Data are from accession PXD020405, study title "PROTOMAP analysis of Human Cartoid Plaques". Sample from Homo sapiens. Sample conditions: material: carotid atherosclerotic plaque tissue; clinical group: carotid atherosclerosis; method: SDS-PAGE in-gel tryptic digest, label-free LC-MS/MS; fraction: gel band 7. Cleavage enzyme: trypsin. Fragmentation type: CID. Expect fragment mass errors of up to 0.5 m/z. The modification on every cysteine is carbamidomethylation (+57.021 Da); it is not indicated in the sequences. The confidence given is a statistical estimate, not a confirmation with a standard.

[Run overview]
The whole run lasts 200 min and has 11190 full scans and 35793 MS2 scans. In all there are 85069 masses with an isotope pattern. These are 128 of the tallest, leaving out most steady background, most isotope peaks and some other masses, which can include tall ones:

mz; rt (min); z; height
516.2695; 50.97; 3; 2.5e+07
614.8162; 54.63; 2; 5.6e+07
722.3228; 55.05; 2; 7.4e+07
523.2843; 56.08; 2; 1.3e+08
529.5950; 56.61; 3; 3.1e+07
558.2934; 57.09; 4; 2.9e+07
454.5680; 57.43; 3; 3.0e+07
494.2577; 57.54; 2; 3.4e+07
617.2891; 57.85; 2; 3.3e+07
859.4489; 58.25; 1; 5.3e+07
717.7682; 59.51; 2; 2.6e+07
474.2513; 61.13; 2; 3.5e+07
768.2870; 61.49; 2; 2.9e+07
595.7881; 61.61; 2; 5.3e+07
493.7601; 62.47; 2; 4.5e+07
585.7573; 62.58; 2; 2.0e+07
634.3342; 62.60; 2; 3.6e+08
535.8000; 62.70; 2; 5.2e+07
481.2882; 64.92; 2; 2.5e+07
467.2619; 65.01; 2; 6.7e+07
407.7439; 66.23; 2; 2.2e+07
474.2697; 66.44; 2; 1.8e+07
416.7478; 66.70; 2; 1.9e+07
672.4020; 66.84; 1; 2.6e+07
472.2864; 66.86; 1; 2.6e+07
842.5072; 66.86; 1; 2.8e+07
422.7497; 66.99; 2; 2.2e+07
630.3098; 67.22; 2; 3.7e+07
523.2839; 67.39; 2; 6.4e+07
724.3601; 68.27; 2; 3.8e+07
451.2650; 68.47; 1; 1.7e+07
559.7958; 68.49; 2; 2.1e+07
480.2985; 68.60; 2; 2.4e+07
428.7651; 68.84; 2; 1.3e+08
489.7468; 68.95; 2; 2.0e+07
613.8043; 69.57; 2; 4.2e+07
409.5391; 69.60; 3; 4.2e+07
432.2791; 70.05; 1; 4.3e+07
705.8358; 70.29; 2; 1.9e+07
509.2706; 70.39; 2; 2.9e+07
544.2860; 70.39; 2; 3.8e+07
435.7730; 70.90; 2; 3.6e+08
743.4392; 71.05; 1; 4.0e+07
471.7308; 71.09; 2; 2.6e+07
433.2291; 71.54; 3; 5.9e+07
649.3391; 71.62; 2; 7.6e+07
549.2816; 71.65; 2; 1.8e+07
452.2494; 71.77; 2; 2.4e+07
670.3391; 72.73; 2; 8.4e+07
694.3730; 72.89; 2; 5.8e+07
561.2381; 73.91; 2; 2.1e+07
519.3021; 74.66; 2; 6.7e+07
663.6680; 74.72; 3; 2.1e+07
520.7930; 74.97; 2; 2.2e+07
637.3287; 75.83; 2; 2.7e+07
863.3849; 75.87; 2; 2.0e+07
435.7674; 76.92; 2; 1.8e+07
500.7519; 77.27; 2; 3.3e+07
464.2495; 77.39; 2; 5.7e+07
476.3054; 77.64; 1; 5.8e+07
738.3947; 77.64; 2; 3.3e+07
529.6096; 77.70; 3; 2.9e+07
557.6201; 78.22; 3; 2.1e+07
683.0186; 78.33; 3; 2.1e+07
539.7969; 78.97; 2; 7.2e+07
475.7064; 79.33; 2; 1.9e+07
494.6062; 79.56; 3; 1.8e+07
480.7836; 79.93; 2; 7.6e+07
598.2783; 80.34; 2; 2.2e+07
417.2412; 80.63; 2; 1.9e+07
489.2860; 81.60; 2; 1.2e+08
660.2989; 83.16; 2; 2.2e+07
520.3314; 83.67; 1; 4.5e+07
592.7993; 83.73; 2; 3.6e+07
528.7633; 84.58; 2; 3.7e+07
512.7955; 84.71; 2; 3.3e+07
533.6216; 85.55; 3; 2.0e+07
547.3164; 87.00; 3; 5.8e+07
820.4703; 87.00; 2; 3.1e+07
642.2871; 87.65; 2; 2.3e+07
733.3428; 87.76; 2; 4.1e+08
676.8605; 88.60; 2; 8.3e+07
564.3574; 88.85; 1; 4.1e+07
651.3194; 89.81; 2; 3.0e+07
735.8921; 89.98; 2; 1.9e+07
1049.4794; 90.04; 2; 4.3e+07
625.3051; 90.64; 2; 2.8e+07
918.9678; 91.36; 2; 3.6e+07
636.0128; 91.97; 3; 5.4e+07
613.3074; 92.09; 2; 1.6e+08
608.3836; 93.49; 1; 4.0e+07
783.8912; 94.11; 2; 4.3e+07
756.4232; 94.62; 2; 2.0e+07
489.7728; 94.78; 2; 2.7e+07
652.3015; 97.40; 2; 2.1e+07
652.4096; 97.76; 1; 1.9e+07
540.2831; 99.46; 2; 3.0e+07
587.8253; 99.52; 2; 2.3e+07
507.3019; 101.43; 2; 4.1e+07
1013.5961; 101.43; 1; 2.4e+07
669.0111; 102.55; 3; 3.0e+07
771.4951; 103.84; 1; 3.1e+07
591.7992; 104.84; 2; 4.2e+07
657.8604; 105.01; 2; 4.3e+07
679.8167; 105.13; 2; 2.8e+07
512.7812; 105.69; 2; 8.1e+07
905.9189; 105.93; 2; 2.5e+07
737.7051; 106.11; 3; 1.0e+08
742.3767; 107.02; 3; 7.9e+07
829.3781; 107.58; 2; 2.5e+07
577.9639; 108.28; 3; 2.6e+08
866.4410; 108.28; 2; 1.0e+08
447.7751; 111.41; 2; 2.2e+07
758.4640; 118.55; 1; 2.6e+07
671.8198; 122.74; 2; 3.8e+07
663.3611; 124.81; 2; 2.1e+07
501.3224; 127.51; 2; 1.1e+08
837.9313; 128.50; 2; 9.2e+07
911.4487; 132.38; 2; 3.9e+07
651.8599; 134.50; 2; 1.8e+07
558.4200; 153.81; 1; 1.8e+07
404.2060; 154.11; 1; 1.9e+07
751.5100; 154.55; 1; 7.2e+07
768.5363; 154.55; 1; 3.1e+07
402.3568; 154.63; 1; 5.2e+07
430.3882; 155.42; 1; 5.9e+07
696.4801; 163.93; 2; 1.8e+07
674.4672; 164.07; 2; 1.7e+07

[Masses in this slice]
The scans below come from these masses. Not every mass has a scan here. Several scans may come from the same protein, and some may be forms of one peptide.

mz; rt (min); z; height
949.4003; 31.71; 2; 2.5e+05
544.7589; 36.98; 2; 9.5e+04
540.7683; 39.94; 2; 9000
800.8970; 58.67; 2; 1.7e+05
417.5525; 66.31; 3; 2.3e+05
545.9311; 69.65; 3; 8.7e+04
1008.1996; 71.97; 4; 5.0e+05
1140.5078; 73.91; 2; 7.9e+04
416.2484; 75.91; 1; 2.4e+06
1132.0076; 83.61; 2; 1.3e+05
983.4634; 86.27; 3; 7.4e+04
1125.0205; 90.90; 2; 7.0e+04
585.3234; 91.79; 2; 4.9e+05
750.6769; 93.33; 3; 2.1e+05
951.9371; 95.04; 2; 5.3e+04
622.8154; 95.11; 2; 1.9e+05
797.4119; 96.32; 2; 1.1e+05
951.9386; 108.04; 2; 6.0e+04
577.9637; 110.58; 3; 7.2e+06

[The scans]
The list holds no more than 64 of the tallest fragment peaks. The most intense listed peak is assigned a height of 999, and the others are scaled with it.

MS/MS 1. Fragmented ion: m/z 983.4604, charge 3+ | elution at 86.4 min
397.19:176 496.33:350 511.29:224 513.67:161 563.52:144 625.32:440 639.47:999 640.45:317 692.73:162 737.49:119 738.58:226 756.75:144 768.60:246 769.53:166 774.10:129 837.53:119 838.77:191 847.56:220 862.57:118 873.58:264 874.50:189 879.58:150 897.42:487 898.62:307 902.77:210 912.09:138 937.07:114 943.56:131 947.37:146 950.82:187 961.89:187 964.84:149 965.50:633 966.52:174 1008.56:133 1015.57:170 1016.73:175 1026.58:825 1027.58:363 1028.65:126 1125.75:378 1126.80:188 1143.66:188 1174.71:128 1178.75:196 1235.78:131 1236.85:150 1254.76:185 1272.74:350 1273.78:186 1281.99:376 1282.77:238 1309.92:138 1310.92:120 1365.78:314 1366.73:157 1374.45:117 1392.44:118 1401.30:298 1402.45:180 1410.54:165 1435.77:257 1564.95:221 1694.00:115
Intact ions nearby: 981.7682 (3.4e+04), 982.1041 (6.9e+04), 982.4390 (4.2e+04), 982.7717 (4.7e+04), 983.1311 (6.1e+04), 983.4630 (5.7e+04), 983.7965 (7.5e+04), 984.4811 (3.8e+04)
Peptide: VTEGTIREEQEYEEEVEEEPRPAAK with an M+1 precursor
Probability correct: 85%
From: Band 4.1-like protein 2 (EPB41L2, O43491)
Fragment assignments:
397.19 176 unassigned
496.33 350 unassigned
511.29 224 unassigned
513.67 161 unassigned
563.52 144 y10++ or b10-H2O++
625.32 440 unassigned
639.47 999 y6
640.45 317 y6 13C
692.73 162 y12++
737.49 119 unassigned
738.58 226 unassigned
756.75 144 unassigned
768.60 246 y7
769.53 166 unassigned
774.10 129 b13-H2O++
837.53 119 unassigned
838.77 191 y14++ or b14-H2O++
847.56 220 b14++
862.57 118 unassigned
873.58 264 y22+++
874.50 189 unassigned
879.58 150 y8-H2O
897.42 487 y8
898.62 307 y8 13C
902.77 210 unassigned
912.09 138 b15++
937.07 114 unassigned
943.56 131 unassigned
947.37 146 unassigned
950.82 187 unassigned
961.89 187 b16++
964.84 149 unassigned
965.50 633 unassigned
966.52 174 unassigned
1008.56 133 y9-H2O
1015.57 170 b9
1016.73 175 unassigned
1026.58 825 y9
1027.58 363 y9 13C
1028.65 126 unassigned
1125.75 378 y10
1126.80 188 y10 13C
1143.66 188 b10
1174.71 128 unassigned
1178.75 196 unassigned
1235.78 131 unassigned
1236.85 150 unassigned
1254.76 185 y11
1272.74 350 b11
1273.78 186 b11 13C
1281.99 376 b21++
1282.77 238 unassigned
1309.92 138 y22++
1310.92 120 unassigned
1365.78 314 b23++
1366.73 157 unassigned
1374.45 117 y23++
1392.44 118 b24-H2O++
1401.30 298 b24++
1402.45 180 unassigned
1410.54 165 unassigned
1435.77 257 b12
1564.95 221 b13
1694.00 115 b14

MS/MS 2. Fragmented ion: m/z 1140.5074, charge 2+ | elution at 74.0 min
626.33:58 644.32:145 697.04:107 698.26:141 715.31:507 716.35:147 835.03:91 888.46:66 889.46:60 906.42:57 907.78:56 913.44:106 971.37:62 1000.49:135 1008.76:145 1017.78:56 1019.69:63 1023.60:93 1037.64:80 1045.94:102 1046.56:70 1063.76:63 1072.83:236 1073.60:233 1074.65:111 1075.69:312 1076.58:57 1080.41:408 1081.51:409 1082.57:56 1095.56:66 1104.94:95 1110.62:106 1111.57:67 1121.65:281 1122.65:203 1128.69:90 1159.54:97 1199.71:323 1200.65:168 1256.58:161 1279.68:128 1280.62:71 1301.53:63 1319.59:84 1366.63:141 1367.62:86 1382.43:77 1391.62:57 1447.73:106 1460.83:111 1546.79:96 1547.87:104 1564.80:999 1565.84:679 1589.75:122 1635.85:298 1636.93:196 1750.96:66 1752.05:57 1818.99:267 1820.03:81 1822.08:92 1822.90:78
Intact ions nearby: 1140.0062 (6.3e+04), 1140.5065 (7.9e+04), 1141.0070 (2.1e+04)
Peptide: SLEQADAPTSQAGGM(ox)ETQSQGAV with an M+1 precursor
Probability correct: 99%
From: Syncoilin (SYNC, Q9H7C4)
Fragment assignments:
626.33 58 b6-H2O
644.32 145 b6
697.04 107 unassigned
698.26 141 b7-NH3
715.31 507 b7
716.35 147 b7 13C
835.03 91 unassigned
888.46 66 unassigned
889.46 60 unassigned
906.42 57 unassigned
907.78 56 unassigned
913.44 106 b9
971.37 62 unassigned
1000.49 135 b10
1008.76 145 unassigned
1017.78 56 unassigned
1019.69 63 unassigned
1023.60 93 y10
1037.64 80 unassigned
1045.94 102 unassigned
1046.56 70 unassigned
1063.76 63 unassigned
1072.83 236 unassigned
1073.60 233 unassigned
1074.65 111 unassigned
1075.69 312 unassigned
1076.58 57 unassigned
1080.41 408 y11
1081.51 409 unassigned
1082.57 56 unassigned
1095.56 66 unassigned
1104.94 95 unassigned
1110.62 106 b11-H2O
1111.57 67 unassigned
1121.65 281 unassigned
1122.65 203 unassigned
1128.69 90 b11
1159.54 97 unassigned
1199.71 323 b12
1200.65 168 b12 13C
1256.58 161 b13
1279.68 128 y13
1280.62 71 y13 13C
1301.53 63 unassigned
1319.59 84 unassigned
1366.63 141 y14
1367.62 86 y14 13C
1382.43 77 unassigned
1391.62 57 unassigned
1447.73 106 unassigned
1460.83 111 b15
1546.79 96 y16-H2O
1547.87 104 unassigned
1564.80 999 y16
1565.84 679 y16 13C
1589.75 122 b16
1635.85 298 y17
1636.93 196 y17 13C
1750.96 66 y18
1752.05 57 y18 13C
1818.99 267 b18
1820.03 81 b18 13C
1822.08 92 y19
1822.90 78 y19 13C

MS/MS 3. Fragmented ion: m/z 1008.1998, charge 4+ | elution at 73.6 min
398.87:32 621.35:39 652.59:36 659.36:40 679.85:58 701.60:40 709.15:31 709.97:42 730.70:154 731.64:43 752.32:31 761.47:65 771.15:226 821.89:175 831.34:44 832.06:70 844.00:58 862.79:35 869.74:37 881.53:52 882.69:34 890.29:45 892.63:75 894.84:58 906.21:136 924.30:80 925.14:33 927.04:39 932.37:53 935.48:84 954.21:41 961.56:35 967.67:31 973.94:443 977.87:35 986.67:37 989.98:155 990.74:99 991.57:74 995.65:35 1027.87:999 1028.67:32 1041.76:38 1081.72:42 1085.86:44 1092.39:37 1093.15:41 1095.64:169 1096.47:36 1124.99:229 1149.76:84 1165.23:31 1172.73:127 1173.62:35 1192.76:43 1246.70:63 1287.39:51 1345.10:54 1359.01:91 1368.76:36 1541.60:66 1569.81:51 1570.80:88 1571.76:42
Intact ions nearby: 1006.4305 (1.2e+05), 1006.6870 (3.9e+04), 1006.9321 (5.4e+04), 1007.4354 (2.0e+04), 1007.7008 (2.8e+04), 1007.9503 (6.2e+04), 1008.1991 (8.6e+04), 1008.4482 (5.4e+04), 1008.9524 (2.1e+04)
Peptide: none found

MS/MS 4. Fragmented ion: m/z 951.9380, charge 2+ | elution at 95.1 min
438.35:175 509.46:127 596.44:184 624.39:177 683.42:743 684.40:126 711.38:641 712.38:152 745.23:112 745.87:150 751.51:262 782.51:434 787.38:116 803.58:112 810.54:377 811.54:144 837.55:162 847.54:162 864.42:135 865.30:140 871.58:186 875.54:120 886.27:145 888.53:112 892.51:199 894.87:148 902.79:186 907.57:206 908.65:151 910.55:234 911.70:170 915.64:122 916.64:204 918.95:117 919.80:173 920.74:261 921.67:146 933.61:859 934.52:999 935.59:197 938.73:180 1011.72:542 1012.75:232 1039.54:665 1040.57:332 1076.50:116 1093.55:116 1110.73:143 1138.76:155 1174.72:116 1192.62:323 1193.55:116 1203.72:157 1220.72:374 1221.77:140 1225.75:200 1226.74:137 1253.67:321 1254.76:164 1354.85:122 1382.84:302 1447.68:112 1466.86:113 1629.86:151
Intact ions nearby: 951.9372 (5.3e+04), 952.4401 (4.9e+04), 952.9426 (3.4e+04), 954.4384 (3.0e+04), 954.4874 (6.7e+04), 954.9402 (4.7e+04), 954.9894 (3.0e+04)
Peptide: NASTFEDVTQVSS(fo)AYQK
Probability correct: 50%
Other contenders: NASTFEDVTQVS(fo)SAYQK (confidence 35%)
The peaks do not settle the modification site.
From: Src substrate cortactin (CTTN, Q14247)
Fragment assignments under the best match:
438.35 175 y3
509.46 127 y4
596.44 184 unassigned
624.39 177 y5
683.42 743 unassigned
684.40 126 unassigned
711.38 641 y6
712.38 152 y6 13C
745.23 112 unassigned
745.87 150 unassigned
751.51 262 unassigned
782.51 434 unassigned
787.38 116 unassigned
803.58 112 unassigned
810.54 377 y7
811.54 144 y7 13C
837.55 162 unassigned
847.54 162 unassigned
864.42 135 b8
865.30 140 unassigned
871.58 186 unassigned
875.54 120 unassigned
886.27 145 unassigned
888.53 112 unassigned
892.51 199 unassigned
894.87 148 unassigned
902.79 186 unassigned
907.57 206 unassigned
908.65 151 unassigned
910.55 234 unassigned
911.70 170 unassigned
915.64 122 unassigned
916.64 204 unassigned
918.95 117 unassigned
919.80 173 unassigned
920.74 261 unassigned
921.67 146 unassigned
933.61 859 unassigned
934.52 999 unassigned
935.59 197 unassigned
938.73 180 unassigned
1011.72 542 unassigned
1012.75 232 unassigned
1039.54 665 y9
1040.57 332 y9 13C
1076.50 116 b10-NH3
1093.55 116 b10
1110.73 143 unassigned
1138.76 155 y10
1174.72 116 unassigned
1192.62 323 b11
1193.55 116 b11 13C
1203.72 157 unassigned
1220.72 374 unassigned
1221.77 140 unassigned
1225.75 200 unassigned
1226.74 137 unassigned
1253.67 321 y11
1254.76 164 y11 13C
1354.85 122 unassigned
1382.84 302 y12
1447.68 112 b14-H2O
1466.86 113 unassigned
1629.86 151 unassigned

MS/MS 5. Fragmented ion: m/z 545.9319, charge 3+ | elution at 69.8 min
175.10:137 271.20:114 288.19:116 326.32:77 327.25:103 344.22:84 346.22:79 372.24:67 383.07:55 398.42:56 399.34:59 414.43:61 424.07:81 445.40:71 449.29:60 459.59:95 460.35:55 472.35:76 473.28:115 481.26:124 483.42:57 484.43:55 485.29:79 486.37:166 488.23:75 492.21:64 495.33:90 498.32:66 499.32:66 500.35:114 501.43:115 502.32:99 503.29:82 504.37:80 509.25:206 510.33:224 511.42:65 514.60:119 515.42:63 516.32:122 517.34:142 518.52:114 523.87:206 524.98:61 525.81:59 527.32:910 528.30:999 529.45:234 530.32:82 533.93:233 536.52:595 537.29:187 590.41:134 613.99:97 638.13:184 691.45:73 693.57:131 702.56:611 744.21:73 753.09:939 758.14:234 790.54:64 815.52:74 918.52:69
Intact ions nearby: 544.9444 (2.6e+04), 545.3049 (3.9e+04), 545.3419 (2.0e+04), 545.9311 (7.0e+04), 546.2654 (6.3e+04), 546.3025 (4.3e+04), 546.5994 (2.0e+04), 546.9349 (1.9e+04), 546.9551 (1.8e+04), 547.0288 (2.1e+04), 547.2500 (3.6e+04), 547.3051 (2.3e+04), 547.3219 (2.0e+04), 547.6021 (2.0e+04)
Peptide: MTESHLM(ox)VTSQSLR
Probability correct: 99%
From: DCC-interacting protein 13-beta (APPL2, Q8NEU8)
Fragment assignments:
175.10 137 y1
271.20 114 y2-NH3
288.19 116 y2
326.32 77 unassigned
327.25 103 unassigned
344.22 84 b3-H2O
346.22 79 y6++
372.24 67 unassigned
383.07 55 unassigned
398.42 56 unassigned
399.34 59 unassigned
414.43 61 unassigned
424.07 81 b7++
445.40 71 unassigned
449.29 60 b4
459.59 95 unassigned
460.35 55 unassigned
472.35 76 unassigned
473.28 115 b8++
481.26 124 unassigned
483.42 57 unassigned
484.43 55 unassigned
485.29 79 y4-H2O
486.37 166 unassigned
488.23 75 unassigned
492.21 64 unassigned
495.33 90 unassigned
498.32 66 unassigned
499.32 66 unassigned
500.35 114 unassigned
501.43 115 unassigned
502.32 99 unassigned
503.29 82 unassigned
504.37 80 unassigned
509.25 206 unassigned
510.33 224 unassigned
511.42 65 unassigned
514.60 119 unassigned
515.42 63 unassigned
516.32 122 unassigned
517.34 142 unassigned
518.52 114 unassigned
523.87 206 b9++
524.98 61 unassigned
525.81 59 unassigned
527.32 910 unassigned
528.30 999 unassigned
529.45 234 unassigned
530.32 82 unassigned
533.93 233 unassigned
536.52 595 unassigned
537.29 187 unassigned
590.41 134 y5
613.99 97 unassigned
638.13 184 y11++
691.45 73 y6
693.57 131 unassigned
702.56 611 y12++
744.21 73 unassigned
753.09 939 y13++
758.14 234 unassigned
790.54 64 y7
815.52 74 unassigned
918.52 69 unassigned

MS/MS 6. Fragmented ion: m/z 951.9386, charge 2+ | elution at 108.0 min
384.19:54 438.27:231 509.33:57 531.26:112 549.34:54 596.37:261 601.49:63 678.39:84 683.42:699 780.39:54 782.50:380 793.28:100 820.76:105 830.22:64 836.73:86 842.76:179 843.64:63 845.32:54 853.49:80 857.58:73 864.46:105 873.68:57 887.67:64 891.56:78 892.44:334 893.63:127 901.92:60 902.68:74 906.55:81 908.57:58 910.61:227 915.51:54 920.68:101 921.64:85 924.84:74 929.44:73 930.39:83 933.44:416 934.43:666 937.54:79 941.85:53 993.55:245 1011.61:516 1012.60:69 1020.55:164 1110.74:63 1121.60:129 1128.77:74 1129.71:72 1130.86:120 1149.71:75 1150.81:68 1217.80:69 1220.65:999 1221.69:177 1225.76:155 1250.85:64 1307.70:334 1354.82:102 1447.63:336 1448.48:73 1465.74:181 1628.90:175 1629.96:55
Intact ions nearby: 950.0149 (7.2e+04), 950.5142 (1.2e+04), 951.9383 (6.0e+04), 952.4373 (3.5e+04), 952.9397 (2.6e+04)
Peptide: (fo)-NASTFEDVTQVSSAYQK
Probability correct: 85%
From: Src substrate cortactin (CTTN, Q14247)
Fragment assignments:
384.19 54 b4-H2O
438.27 231 y3
509.33 57 y4
531.26 112 b5-H2O
549.34 54 b5
596.37 261 y5
601.49 63 unassigned
678.39 84 b6
683.42 699 y6
780.39 54 unassigned
782.50 380 y7
793.28 100 b7 or y14-H2O++
820.76 105 unassigned
830.22 64 unassigned
836.73 86 y15-H2O++
842.76 179 unassigned
843.64 63 unassigned
845.32 54 unassigned
853.49 80 unassigned
857.58 73 unassigned
864.46 105 a8
873.68 57 unassigned
887.67 64 unassigned
891.56 78 unassigned
892.44 334 b8
893.63 127 b8 13C
901.92 60 unassigned
902.68 74 unassigned
906.55 81 unassigned
908.57 58 unassigned
910.61 227 y8
915.51 54 unassigned
920.68 101 unassigned
921.64 85 unassigned
924.84 74 unassigned
929.44 73 unassigned
930.39 83 unassigned
933.44 416 unassigned
934.43 666 unassigned
937.54 79 unassigned
941.85 53 unassigned
993.55 245 b9
1011.61 516 y9
1012.60 69 y9 13C
1020.55 164 unassigned
1110.74 63 y10
1121.60 129 b10
1128.77 74 unassigned
1129.71 72 unassigned
1130.86 120 unassigned
1149.71 75 unassigned
1150.81 68 unassigned
1217.80 69 unassigned
1220.65 999 b11
1221.69 177 b11 13C
1225.76 155 y11
1250.85 64 unassigned
1307.70 334 b12
1354.82 102 y12
1447.63 336 b14-H2O
1448.48 73 b14-H2O 13C
1465.74 181 b14
1628.90 175 b15
1629.96 55 b15 13C

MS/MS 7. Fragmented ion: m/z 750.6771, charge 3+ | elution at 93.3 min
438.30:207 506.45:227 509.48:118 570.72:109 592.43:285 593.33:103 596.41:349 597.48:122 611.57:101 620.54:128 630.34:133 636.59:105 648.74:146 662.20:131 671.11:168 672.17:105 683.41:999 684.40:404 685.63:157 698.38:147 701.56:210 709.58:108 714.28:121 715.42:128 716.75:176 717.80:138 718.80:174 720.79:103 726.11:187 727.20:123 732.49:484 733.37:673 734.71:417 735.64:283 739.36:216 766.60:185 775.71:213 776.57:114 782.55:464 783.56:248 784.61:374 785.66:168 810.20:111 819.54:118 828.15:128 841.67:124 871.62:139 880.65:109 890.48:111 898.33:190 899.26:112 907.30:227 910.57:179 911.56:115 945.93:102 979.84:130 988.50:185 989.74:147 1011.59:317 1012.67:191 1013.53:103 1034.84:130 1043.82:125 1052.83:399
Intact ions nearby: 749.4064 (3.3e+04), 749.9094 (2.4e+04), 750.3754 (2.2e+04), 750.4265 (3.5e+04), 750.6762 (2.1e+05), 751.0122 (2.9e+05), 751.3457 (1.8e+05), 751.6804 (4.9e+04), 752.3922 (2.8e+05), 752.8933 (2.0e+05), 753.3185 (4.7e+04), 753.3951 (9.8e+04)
Compared with scan 6, this peptide measures about 347.15 Da heavier. Shared peaks include scan 6's y3, y4, y5, y6, y7, y8 and y9.
Peptide: MDKN(deam)ASTFEDVTQVSSAYQK
Probability correct: 85%
From: Src substrate cortactin (CTTN, Q14247)
Fragment assignments:
438.30 207 y3
506.45 227 unassigned
509.48 118 y4
570.72 109 b10++
592.43 285 unassigned
593.33 103 unassigned
596.41 349 y5
597.48 122 y5 13C
611.57 101 unassigned
620.54 128 b11++
630.34 133 b6-H2O
636.59 105 unassigned
648.74 146 unassigned
662.20 131 unassigned
671.11 168 b12++
672.17 105 unassigned
683.41 999 y6
684.40 404 y6 13C
685.63 157 unassigned
698.38 147 unassigned
701.56 210 unassigned
709.58 108 unassigned
714.28 121 unassigned
715.42 128 unassigned
716.75 176 unassigned
717.80 138 unassigned
718.80 174 unassigned
720.79 103 unassigned
726.11 187 unassigned
727.20 123 unassigned
732.49 484 unassigned
733.37 673 unassigned
734.71 417 b13++
735.64 283 unassigned
739.36 216 unassigned
766.60 185 unassigned
775.71 213 unassigned
776.57 114 unassigned
782.55 464 y7
783.56 248 y7 13C
784.61 374 b14++
785.66 168 unassigned
810.20 111 unassigned
819.54 118 unassigned
828.15 128 b15++
841.67 124 unassigned
871.62 139 b16++
880.65 109 unassigned
890.48 111 unassigned
898.33 190 unassigned
899.26 112 unassigned
907.30 227 unassigned
910.57 179 y8
911.56 115 y8 13C
945.93 102 unassigned
979.84 130 unassigned
988.50 185 b18++
989.74 147 unassigned
1011.59 317 y9
1012.67 191 y9 13C
1013.53 103 unassigned
1034.84 130 unassigned
1043.82 125 unassigned
1052.83 399 b19++

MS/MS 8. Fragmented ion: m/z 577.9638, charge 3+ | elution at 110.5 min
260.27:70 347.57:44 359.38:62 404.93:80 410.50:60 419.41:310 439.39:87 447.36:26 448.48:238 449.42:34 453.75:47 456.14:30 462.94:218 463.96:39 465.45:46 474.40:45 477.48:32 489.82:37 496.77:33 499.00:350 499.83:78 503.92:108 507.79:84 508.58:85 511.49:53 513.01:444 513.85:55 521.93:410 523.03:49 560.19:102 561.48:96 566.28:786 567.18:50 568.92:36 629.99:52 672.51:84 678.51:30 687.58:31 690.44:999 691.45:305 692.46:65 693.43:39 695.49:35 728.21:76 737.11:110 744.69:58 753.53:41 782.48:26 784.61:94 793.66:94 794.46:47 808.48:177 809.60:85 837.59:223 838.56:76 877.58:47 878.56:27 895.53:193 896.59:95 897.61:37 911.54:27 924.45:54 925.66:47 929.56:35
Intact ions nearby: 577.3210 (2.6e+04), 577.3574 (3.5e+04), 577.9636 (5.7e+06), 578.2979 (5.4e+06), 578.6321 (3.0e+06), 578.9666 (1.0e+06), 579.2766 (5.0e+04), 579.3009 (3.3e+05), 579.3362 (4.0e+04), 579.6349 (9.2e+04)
Peptide: GDSSTARMAIAPSAGALR
Probability correct: 40%
From: Putative PWWP domain-containing DNA repair factor 4 (PWWP4, A0A494C071), if the peptide is right
Fragment assignments:
260.27 70 unassigned
347.57 44 unassigned
359.38 62 y3
404.93 80 unassigned
410.50 60 unassigned
419.41 310 y9-H2O++
439.39 87 b9++
447.36 26 unassigned
448.48 238 unassigned
449.42 34 unassigned
453.75 47 unassigned
456.14 30 unassigned
462.94 218 y14+++
463.96 39 unassigned
465.45 46 unassigned
474.40 45 unassigned
477.48 32 unassigned
489.82 37 unassigned
496.77 33 unassigned
499.00 350 unassigned
499.83 78 unassigned
503.92 108 unassigned
507.79 84 unassigned
508.58 85 unassigned
511.49 53 unassigned
513.01 444 unassigned
513.85 55 unassigned
521.93 410 unassigned
523.03 49 unassigned
560.19 102 unassigned
561.48 96 unassigned
566.28 786 unassigned
567.18 50 unassigned
568.92 36 unassigned
629.99 52 unassigned
672.51 84 unassigned
678.51 30 unassigned
687.58 31 unassigned
690.44 999 unassigned
691.45 305 unassigned
692.46 65 unassigned
693.43 39 unassigned
695.49 35 unassigned
728.21 76 unassigned
737.11 110 y15++
744.69 58 unassigned
753.53 41 unassigned
782.48 26 unassigned
784.61 94 unassigned
793.66 94 unassigned
794.46 47 unassigned
808.48 177 unassigned
809.60 85 unassigned
837.59 223 unassigned
838.56 76 unassigned
877.58 47 unassigned
878.56 27 unassigned
895.53 193 unassigned
896.59 95 unassigned
897.61 37 unassigned
911.54 27 unassigned
924.45 54 unassigned
925.66 47 unassigned
929.56 35 unassigned

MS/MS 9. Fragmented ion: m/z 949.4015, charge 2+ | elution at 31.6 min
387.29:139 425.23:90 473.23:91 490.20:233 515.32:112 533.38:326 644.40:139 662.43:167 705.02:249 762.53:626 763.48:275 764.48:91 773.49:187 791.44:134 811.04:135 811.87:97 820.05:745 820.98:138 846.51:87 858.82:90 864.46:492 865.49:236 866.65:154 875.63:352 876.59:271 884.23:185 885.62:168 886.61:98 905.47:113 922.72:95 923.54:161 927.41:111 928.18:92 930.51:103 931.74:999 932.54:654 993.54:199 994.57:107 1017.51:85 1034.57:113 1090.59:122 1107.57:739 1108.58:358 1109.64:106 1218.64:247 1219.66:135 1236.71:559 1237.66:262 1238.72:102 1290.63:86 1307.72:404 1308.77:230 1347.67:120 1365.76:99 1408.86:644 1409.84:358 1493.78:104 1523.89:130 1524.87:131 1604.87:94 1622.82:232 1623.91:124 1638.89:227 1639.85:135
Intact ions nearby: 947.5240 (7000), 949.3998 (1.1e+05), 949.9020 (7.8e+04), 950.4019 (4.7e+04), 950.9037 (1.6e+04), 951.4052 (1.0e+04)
Peptide: M(ox)QEQEETMWRQEEK
Probability correct: 90%
Other contenders: MQNDTAENETTEKEEK with an M+1 precursor (confidence 5%)
More than one sequence is compatible with the scan.
From: Golgin subfamily A member 6-like protein 6 (GOLGA6L6, A8MZA4)
Fragment assignments under the best match:
387.29 139 b3-H2O or y3-H2O
425.23 90 unassigned
473.23 91 unassigned
490.20 233 unassigned
515.32 112 b4-H2O
533.38 326 y4
644.40 139 b5-H2O
662.43 167 b5
705.02 249 unassigned
762.53 626 unassigned
763.48 275 unassigned
764.48 91 unassigned
773.49 187 b6-H2O
791.44 134 b6
811.04 135 unassigned
811.87 97 unassigned
820.05 745 unassigned
820.98 138 unassigned
846.51 87 unassigned
858.82 90 unassigned
864.46 492 unassigned
865.49 236 unassigned
866.65 154 unassigned
875.63 352 y6
876.59 271 unassigned
884.23 185 unassigned
885.62 168 unassigned
886.61 98 unassigned
905.47 113 unassigned
922.72 95 unassigned
923.54 161 unassigned
927.41 111 unassigned
928.18 92 unassigned
930.51 103 unassigned
931.74 999 unassigned
932.54 654 unassigned
993.54 199 unassigned
994.57 107 unassigned
1017.51 85 unassigned
1034.57 113 unassigned
1090.59 122 y8-NH3
1107.57 739 y8
1108.58 358 y8 13C
1109.64 106 unassigned
1218.64 247 y9-H2O
1219.66 135 unassigned
1236.71 559 y9
1237.66 262 y9 13C
1238.72 102 unassigned
1290.63 86 unassigned
1307.72 404 unassigned
1308.77 230 unassigned
1347.67 120 b10-H2O
1365.76 99 y10
1408.86 644 unassigned
1409.84 358 unassigned
1493.78 104 y11 or b11
1523.89 130 unassigned
1524.87 131 unassigned
1604.87 94 unassigned
1622.82 232 y12 or b12
1623.91 124 unassigned
1638.89 227 unassigned
1639.85 135 unassigned

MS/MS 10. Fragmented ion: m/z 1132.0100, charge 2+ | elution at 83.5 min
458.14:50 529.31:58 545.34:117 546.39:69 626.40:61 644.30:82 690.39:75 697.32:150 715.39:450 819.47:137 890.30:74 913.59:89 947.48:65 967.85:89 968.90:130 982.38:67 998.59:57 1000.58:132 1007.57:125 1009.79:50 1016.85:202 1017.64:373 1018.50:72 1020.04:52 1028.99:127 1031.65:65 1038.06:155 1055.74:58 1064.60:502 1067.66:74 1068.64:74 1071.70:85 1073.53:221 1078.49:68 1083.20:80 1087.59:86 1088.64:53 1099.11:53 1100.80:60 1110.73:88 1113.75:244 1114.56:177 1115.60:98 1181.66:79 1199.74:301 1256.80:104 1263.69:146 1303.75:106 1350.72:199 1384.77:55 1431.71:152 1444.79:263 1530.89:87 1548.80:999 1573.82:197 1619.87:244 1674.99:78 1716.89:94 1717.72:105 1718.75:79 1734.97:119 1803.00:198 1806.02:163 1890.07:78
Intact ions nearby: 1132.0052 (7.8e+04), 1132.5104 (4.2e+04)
Peptide: SLEQADAPTSQAGGMETQSQGAV
Probability correct: 99%
From: Syncoilin (SYNC, Q9H7C4)
Fragment assignments:
458.14 50 unassigned
529.31 58 b5
545.34 117 unassigned
546.39 69 unassigned
626.40 61 b6-H2O
644.30 82 b6
690.39 75 y7
697.32 150 b7-H2O
715.39 450 b7
819.47 137 y8
890.30 74 unassigned
913.59 89 b9
947.48 65 unassigned
967.85 89 unassigned
968.90 130 unassigned
982.38 67 unassigned
998.59 57 unassigned
1000.58 132 b10
1007.57 125 y10
1009.79 50 unassigned
1016.85 202 unassigned
1017.64 373 unassigned
1018.50 72 unassigned
1020.04 52 unassigned
1028.99 127 unassigned
1031.65 65 unassigned
1038.06 155 unassigned
1055.74 58 unassigned
1064.60 502 y11
1067.66 74 unassigned
1068.64 74 unassigned
1071.70 85 unassigned
1073.53 221 unassigned
1078.49 68 unassigned
1083.20 80 unassigned
1087.59 86 unassigned
1088.64 53 unassigned
1099.11 53 unassigned
1100.80 60 unassigned
1110.73 88 unassigned
1113.75 244 unassigned
1114.56 177 unassigned
1115.60 98 unassigned
1181.66 79 b12-H2O
1199.74 301 b12
1256.80 104 b13
1263.69 146 y13
1303.75 106 unassigned
1350.72 199 y14
1384.77 55 unassigned
1431.71 152 unassigned
1444.79 263 b15
1530.89 87 y16-H2O
1548.80 999 y16
1573.82 197 b16
1619.87 244 y17
1674.99 78 b17
1716.89 94 y18-H2O
1717.72 105 y18-H2O 13C
1718.75 79 unassigned
1734.97 119 y18
1803.00 198 b18
1806.02 163 y19
1890.07 78 b19

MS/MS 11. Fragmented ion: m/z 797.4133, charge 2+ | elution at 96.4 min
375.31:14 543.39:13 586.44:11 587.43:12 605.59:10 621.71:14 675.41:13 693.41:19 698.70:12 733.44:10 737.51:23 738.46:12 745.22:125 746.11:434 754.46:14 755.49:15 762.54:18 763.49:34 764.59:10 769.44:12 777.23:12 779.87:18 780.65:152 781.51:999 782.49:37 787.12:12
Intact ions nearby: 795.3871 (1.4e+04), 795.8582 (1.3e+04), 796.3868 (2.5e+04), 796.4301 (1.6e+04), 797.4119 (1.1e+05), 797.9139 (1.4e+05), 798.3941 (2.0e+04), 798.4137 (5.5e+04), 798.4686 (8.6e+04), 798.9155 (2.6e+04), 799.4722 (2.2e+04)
Peptide: no confident match

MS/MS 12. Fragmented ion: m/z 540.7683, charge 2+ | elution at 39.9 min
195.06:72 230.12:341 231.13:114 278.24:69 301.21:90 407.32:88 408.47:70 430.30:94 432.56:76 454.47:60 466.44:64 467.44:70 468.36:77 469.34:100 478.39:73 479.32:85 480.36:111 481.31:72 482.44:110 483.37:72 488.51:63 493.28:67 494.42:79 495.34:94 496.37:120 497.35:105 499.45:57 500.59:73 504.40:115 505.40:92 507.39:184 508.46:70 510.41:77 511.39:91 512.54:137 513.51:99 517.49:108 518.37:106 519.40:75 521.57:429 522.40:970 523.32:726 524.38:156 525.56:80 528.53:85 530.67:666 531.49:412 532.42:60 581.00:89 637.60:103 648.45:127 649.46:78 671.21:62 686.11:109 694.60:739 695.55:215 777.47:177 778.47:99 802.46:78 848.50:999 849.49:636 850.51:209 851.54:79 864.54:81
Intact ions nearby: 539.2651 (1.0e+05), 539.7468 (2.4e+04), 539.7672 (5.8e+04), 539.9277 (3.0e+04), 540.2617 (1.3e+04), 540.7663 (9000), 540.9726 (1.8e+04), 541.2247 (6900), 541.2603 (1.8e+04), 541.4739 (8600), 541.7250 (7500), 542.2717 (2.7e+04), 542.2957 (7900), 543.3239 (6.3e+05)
Peptide: TQAEIQEMK with an M+3 precursor
Probability correct: 98%
From: Syncoilin (SYNC, Q9H7C4)
Fragment assignments:
195.06 72 unassigned
230.12 341 b2
231.13 114 unassigned
278.24 69 y2
301.21 90 b3
407.32 88 y3
408.47 70 unassigned
430.30 94 b4
432.56 76 unassigned
454.47 60 unassigned
466.44 64 unassigned
467.44 70 unassigned
468.36 77 unassigned
469.34 100 unassigned
478.39 73 unassigned
479.32 85 unassigned
480.36 111 unassigned
481.31 72 unassigned
482.44 110 unassigned
483.37 72 unassigned
488.51 63 unassigned
493.28 67 unassigned
494.42 79 unassigned
495.34 94 unassigned
496.37 120 unassigned
497.35 105 unassigned
499.45 57 unassigned
500.59 73 unassigned
504.40 115 unassigned
505.40 92 unassigned
507.39 184 unassigned
508.46 70 unassigned
510.41 77 unassigned
511.39 91 unassigned
512.54 137 unassigned
513.51 99 unassigned
517.49 108 unassigned
518.37 106 unassigned
519.40 75 unassigned
521.57 429 unassigned
522.40 970 unassigned
523.32 726 unassigned
524.38 156 unassigned
525.56 80 unassigned
528.53 85 unassigned
530.67 666 precursor-H2O++
531.49 412 unassigned
532.42 60 unassigned
581.00 89 unassigned
637.60 103 unassigned
648.45 127 y5
649.46 78 unassigned
671.21 62 b6
686.11 109 unassigned
694.60 739 unassigned
695.55 215 unassigned
777.47 177 y6
778.47 99 y6 13C
802.46 78 unassigned
848.50 999 y7
849.49 636 y7 13C
850.51 209 unassigned
851.54 79 unassigned
864.54 81 unassigned

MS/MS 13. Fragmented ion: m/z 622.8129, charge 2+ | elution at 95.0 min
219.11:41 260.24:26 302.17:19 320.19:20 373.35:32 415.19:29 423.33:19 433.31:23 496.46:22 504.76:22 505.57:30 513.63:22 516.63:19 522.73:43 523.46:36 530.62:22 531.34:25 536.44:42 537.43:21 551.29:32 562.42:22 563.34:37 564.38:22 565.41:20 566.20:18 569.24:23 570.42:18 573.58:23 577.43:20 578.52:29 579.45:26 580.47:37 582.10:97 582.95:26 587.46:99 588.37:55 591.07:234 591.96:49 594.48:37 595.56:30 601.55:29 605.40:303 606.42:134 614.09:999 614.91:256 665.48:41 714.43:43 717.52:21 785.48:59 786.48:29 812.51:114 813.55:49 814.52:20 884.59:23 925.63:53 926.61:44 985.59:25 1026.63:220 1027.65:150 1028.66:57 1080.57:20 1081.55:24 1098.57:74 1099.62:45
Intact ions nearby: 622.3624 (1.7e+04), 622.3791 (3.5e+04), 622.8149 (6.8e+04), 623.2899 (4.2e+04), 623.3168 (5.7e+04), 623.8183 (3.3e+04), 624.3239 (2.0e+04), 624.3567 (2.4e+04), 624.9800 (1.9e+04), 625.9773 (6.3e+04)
Peptide: AM(ox)TLM(ox)EYLIK
Probability correct: 99%
From: Epsin-1 (EPN1, Q9Y6I3)
Fragment assignments:
219.11 41 b2
260.24 26 y2
302.17 19 b3-H2O
320.19 20 b3
373.35 32 y3
415.19 29 b4-H2O
423.33 19 unassigned
433.31 23 b4
496.46 22 unassigned
504.76 22 unassigned
505.57 30 unassigned
513.63 22 unassigned
516.63 19 unassigned
522.73 43 unassigned
523.46 36 unassigned
530.62 22 unassigned
531.34 25 unassigned
536.44 42 y4
537.43 21 unassigned
551.29 32 unassigned
562.42 22 unassigned
563.34 37 unassigned
564.38 22 unassigned
565.41 20 unassigned
566.20 18 unassigned
569.24 23 unassigned
570.42 18 unassigned
573.58 23 unassigned
577.43 20 unassigned
578.52 29 unassigned
579.45 26 unassigned
580.47 37 b5
582.10 97 unassigned
582.95 26 unassigned
587.46 99 y9++
588.37 55 unassigned
591.07 234 unassigned
591.96 49 unassigned
594.48 37 unassigned
595.56 30 unassigned
601.55 29 unassigned
605.40 303 unassigned
606.42 134 unassigned
614.09 999 precursor-H2O++
614.91 256 unassigned
665.48 41 y5
714.43 43 unassigned
717.52 21 unassigned
785.48 59 unassigned
786.48 29 unassigned
812.51 114 y6
813.55 49 y6 13C
814.52 20 unassigned
884.59 23 unassigned
925.63 53 y7
926.61 44 unassigned
985.59 25 b8
1026.63 220 y8
1027.65 150 y8 13C
1028.66 57 unassigned
1080.57 20 b9-H2O
1081.55 24 unassigned
1098.57 74 b9
1099.62 45 b9 13C

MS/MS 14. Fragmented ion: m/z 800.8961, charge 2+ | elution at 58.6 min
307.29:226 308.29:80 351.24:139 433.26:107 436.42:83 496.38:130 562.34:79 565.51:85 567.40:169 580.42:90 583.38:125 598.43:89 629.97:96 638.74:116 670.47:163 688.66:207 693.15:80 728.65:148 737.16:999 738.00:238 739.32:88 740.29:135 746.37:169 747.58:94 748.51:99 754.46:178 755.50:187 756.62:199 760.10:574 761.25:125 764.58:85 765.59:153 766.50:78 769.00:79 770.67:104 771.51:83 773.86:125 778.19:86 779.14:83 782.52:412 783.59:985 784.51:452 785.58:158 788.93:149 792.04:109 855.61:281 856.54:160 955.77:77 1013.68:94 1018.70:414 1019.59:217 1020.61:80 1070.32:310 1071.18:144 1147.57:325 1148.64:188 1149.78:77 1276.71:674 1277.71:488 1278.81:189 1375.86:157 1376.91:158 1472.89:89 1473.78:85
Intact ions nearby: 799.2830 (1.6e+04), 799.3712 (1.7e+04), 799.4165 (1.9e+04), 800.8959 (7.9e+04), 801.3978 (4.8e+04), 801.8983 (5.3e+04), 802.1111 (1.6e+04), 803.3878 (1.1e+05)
Peptide: (ac)-MRSSASRLSSFSSR
Probability correct: 90%
From: Arf-GAP with SH3 domain, ANK repeat and PH domain-containing protein 1 (ASAP1, Q9ULH1)
Fragment assignments:
307.29 226 unassigned
308.29 80 unassigned
351.24 139 unassigned
433.26 107 unassigned
436.42 83 unassigned
496.38 130 y4
562.34 79 unassigned
565.51 85 y5-H2O
567.40 169 unassigned
580.42 90 unassigned
583.38 125 y5
598.43 89 unassigned
629.97 96 unassigned
638.74 116 unassigned
670.47 163 y6
688.66 207 unassigned
693.15 80 unassigned
728.65 148 unassigned
737.16 999 unassigned
738.00 238 unassigned
739.32 88 unassigned
740.29 135 unassigned
746.37 169 unassigned
747.58 94 unassigned
748.51 99 unassigned
754.46 178 unassigned
755.50 187 unassigned
756.62 199 unassigned
760.10 574 unassigned
761.25 125 unassigned
764.58 85 unassigned
765.59 153 y7-H2O
766.50 78 unassigned
769.00 79 unassigned
770.67 104 unassigned
771.51 83 unassigned
773.86 125 unassigned
778.19 86 unassigned
779.14 83 unassigned
782.52 412 unassigned
783.59 985 y7
784.51 452 y7 13C
785.58 158 unassigned
788.93 149 unassigned
792.04 109 precursor-H2O++
855.61 281 unassigned
856.54 160 unassigned
955.77 77 unassigned
1013.68 94 unassigned
1018.70 414 b9
1019.59 217 b9 13C
1020.61 80 unassigned
1070.32 310 unassigned
1071.18 144 unassigned
1147.57 325 unassigned
1148.64 188 unassigned
1149.78 77 unassigned
1276.71 674 unassigned
1277.71 488 unassigned
1278.81 189 unassigned
1375.86 157 unassigned
1376.91 158 unassigned
1472.89 89 unassigned
1473.78 85 unassigned

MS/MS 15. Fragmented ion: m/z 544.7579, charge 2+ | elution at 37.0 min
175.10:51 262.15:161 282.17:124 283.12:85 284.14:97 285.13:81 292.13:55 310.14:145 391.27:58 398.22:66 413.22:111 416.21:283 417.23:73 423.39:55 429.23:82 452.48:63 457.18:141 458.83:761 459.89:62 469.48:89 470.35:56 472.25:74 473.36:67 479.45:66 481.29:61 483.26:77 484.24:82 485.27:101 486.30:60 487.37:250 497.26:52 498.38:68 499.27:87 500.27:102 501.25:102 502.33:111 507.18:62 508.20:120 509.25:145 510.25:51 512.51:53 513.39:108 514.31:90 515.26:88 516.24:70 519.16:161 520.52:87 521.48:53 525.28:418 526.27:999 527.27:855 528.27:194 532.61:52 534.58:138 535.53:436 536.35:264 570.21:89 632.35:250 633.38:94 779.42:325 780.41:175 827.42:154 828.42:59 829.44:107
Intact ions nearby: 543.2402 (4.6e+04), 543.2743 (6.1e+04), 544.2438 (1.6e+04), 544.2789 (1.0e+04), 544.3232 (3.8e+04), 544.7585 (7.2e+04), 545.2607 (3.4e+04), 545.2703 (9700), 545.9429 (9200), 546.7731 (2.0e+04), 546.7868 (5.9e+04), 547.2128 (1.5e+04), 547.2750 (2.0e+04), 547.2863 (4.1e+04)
Peptide: DGHFLQESR
Probability correct: 99%
From: Syncoilin (SYNC, Q9H7C4)
Fragment assignments:
175.10 51 y1
262.15 161 y2
282.17 124 a3
283.12 85 unassigned
284.14 97 unassigned
285.13 81 unassigned
292.13 55 b3-H2O
310.14 145 b3
391.27 58 y3
398.22 66 unassigned
413.22 111 unassigned
416.21 283 unassigned
417.23 73 unassigned
423.39 55 unassigned
429.23 82 a4
452.48 63 unassigned
457.18 141 b4
458.83 761 y7++
459.89 62 unassigned
469.48 89 unassigned
470.35 56 unassigned
472.25 74 unassigned
473.36 67 unassigned
479.45 66 unassigned
481.29 61 unassigned
483.26 77 unassigned
484.24 82 unassigned
485.27 101 unassigned
486.30 60 unassigned
487.37 250 y8++
497.26 52 unassigned
498.38 68 unassigned
499.27 87 unassigned
500.27 102 unassigned
501.25 102 y4-H2O
502.33 111 unassigned
507.18 62 unassigned
508.20 120 unassigned
509.25 145 unassigned
510.25 51 unassigned
512.51 53 unassigned
513.39 108 unassigned
514.31 90 unassigned
515.26 88 unassigned
516.24 70 unassigned
519.16 161 y4
520.52 87 unassigned
521.48 53 unassigned
525.28 418 unassigned
526.27 999 unassigned
527.27 855 unassigned
528.27 194 unassigned
532.61 52 unassigned
534.58 138 unassigned
535.53 436 precursor-H2O++
536.35 264 unassigned
570.21 89 b5
632.35 250 y5
633.38 94 y5 13C
779.42 325 y6
780.41 175 y6 13C
827.42 154 b7
828.42 59 b7 13C
829.44 107 unassigned

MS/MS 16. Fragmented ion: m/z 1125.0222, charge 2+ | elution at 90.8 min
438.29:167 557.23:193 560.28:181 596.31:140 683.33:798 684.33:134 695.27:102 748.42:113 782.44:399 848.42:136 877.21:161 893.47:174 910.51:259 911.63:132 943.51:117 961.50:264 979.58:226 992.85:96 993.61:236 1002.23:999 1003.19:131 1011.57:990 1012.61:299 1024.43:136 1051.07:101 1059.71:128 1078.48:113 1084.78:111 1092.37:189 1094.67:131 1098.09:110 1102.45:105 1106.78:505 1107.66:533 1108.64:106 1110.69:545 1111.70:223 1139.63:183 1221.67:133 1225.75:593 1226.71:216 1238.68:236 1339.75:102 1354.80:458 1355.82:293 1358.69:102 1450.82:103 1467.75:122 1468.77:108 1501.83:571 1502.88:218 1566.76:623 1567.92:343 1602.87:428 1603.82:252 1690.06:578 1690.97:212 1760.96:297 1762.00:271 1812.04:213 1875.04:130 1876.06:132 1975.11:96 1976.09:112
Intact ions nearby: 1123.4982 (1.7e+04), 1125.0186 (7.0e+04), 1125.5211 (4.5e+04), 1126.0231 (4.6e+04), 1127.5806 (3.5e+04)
Compared with scan 7, this peptide measures about 0.98 Da lighter. Recurring here: scan 7's y3, y5, y6, y7, y8 and y9.
Peptide: MDKNASTFEDVTQVSSAYQK
Probability correct: 99%
From: Src substrate cortactin (CTTN, Q14247)
Fragment assignments:
438.29 167 y3
557.23 193 unassigned
560.28 181 b5
596.31 140 y5
683.33 798 y6
684.33 134 y6 13C
695.27 102 unassigned
748.42 113 b7
782.44 399 y7
848.42 136 unassigned
877.21 161 unassigned
893.47 174 y8-NH3
910.51 259 y8
911.63 132 y8 13C
943.51 117 unassigned
961.50 264 unassigned
979.58 226 unassigned
992.85 96 unassigned
993.61 236 y9-H2O
1002.23 999 y18++
1003.19 131 unassigned
1011.57 990 y9
1012.61 299 y9 13C
1024.43 136 b9
1051.07 101 unassigned
1059.71 128 y19++
1078.48 113 unassigned
1084.78 111 unassigned
1092.37 189 unassigned
1094.67 131 unassigned
1098.09 110 unassigned
1102.45 105 unassigned
1106.78 505 unassigned
1107.66 533 unassigned
1108.64 106 unassigned
1110.69 545 y10
1111.70 223 y10 13C
1139.63 183 b10
1221.67 133 b11-NH3
1225.75 593 y11
1226.71 216 y11 13C
1238.68 236 b11
1339.75 102 b12
1354.80 458 y12
1355.82 293 y12 13C
1358.69 102 unassigned
1450.82 103 b13-NH3
1467.75 122 b13
1468.77 108 b13 13C
1501.83 571 y13
1502.88 218 y13 13C
1566.76 623 b14
1567.92 343 b14 13C
1602.87 428 y14
1603.82 252 y14 13C
1690.06 578 y15
1690.97 212 y15 13C
1760.96 297 y16
1762.00 271 y16 13C
1812.04 213 b17
1875.04 130 y17
1876.06 132 y17 13C
1975.11 96 b18
1976.09 112 b18 13C

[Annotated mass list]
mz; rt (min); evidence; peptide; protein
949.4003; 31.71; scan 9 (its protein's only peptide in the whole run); M(ox)QEQEETMWRQEEK; GOLGA6L6 (rests on one peptide)
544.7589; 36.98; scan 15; DGHFLQESR; SYNC
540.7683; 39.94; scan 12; TQAEIQEMK with an M+3 precursor; SYNC
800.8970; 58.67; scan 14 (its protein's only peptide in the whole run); (ac)-MRSSASRLSSFSSR; ASAP1 (rests on one peptide)
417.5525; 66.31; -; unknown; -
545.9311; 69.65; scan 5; MTESHLM(ox)VTSQSLR; APPL2
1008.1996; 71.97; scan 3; unknown; -
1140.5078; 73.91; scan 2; SLEQADAPTSQAGGM(ox)ETQSQGAV with an M+1 precursor; SYNC
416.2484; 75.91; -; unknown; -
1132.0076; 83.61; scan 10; SLEQADAPTSQAGGMETQSQGAV; SYNC
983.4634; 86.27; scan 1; VTEGTIREEQEYEEEVEEEPRPAAK with an M+1 precursor; EPB41L2
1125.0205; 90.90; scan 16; MDKNASTFEDVTQVSSAYQK; CTTN
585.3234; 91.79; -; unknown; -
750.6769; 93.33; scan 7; MDKN(deam)ASTFEDVTQVSSAYQK; CTTN
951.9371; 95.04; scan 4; NASTFEDVTQVSS(fo)AYQK (site uncertain); CTTN
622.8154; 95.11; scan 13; AM(ox)TLM(ox)EYLIK; EPN1
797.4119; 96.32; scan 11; unknown; -
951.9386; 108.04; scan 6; (fo)-NASTFEDVTQVSSAYQK; CTTN
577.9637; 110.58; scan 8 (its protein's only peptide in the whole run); GDSSTARMAIAPSAGALR (only a guess); PWWP4, if the peptide is right (rests on one peptide)

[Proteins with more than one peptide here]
- Scans 2, 10, 12 and 15: 3 peptides of Syncoilin (SYNC, Q9H7C4). These scans cover residues 314-322, 364-372 and 460-482 of its 482 residues.
- Scans 4, 6, 7 and 16: 2 peptides of Src substrate cortactin (CTTN, Q14247). These scans cover residues 317-336 of its 550 residues.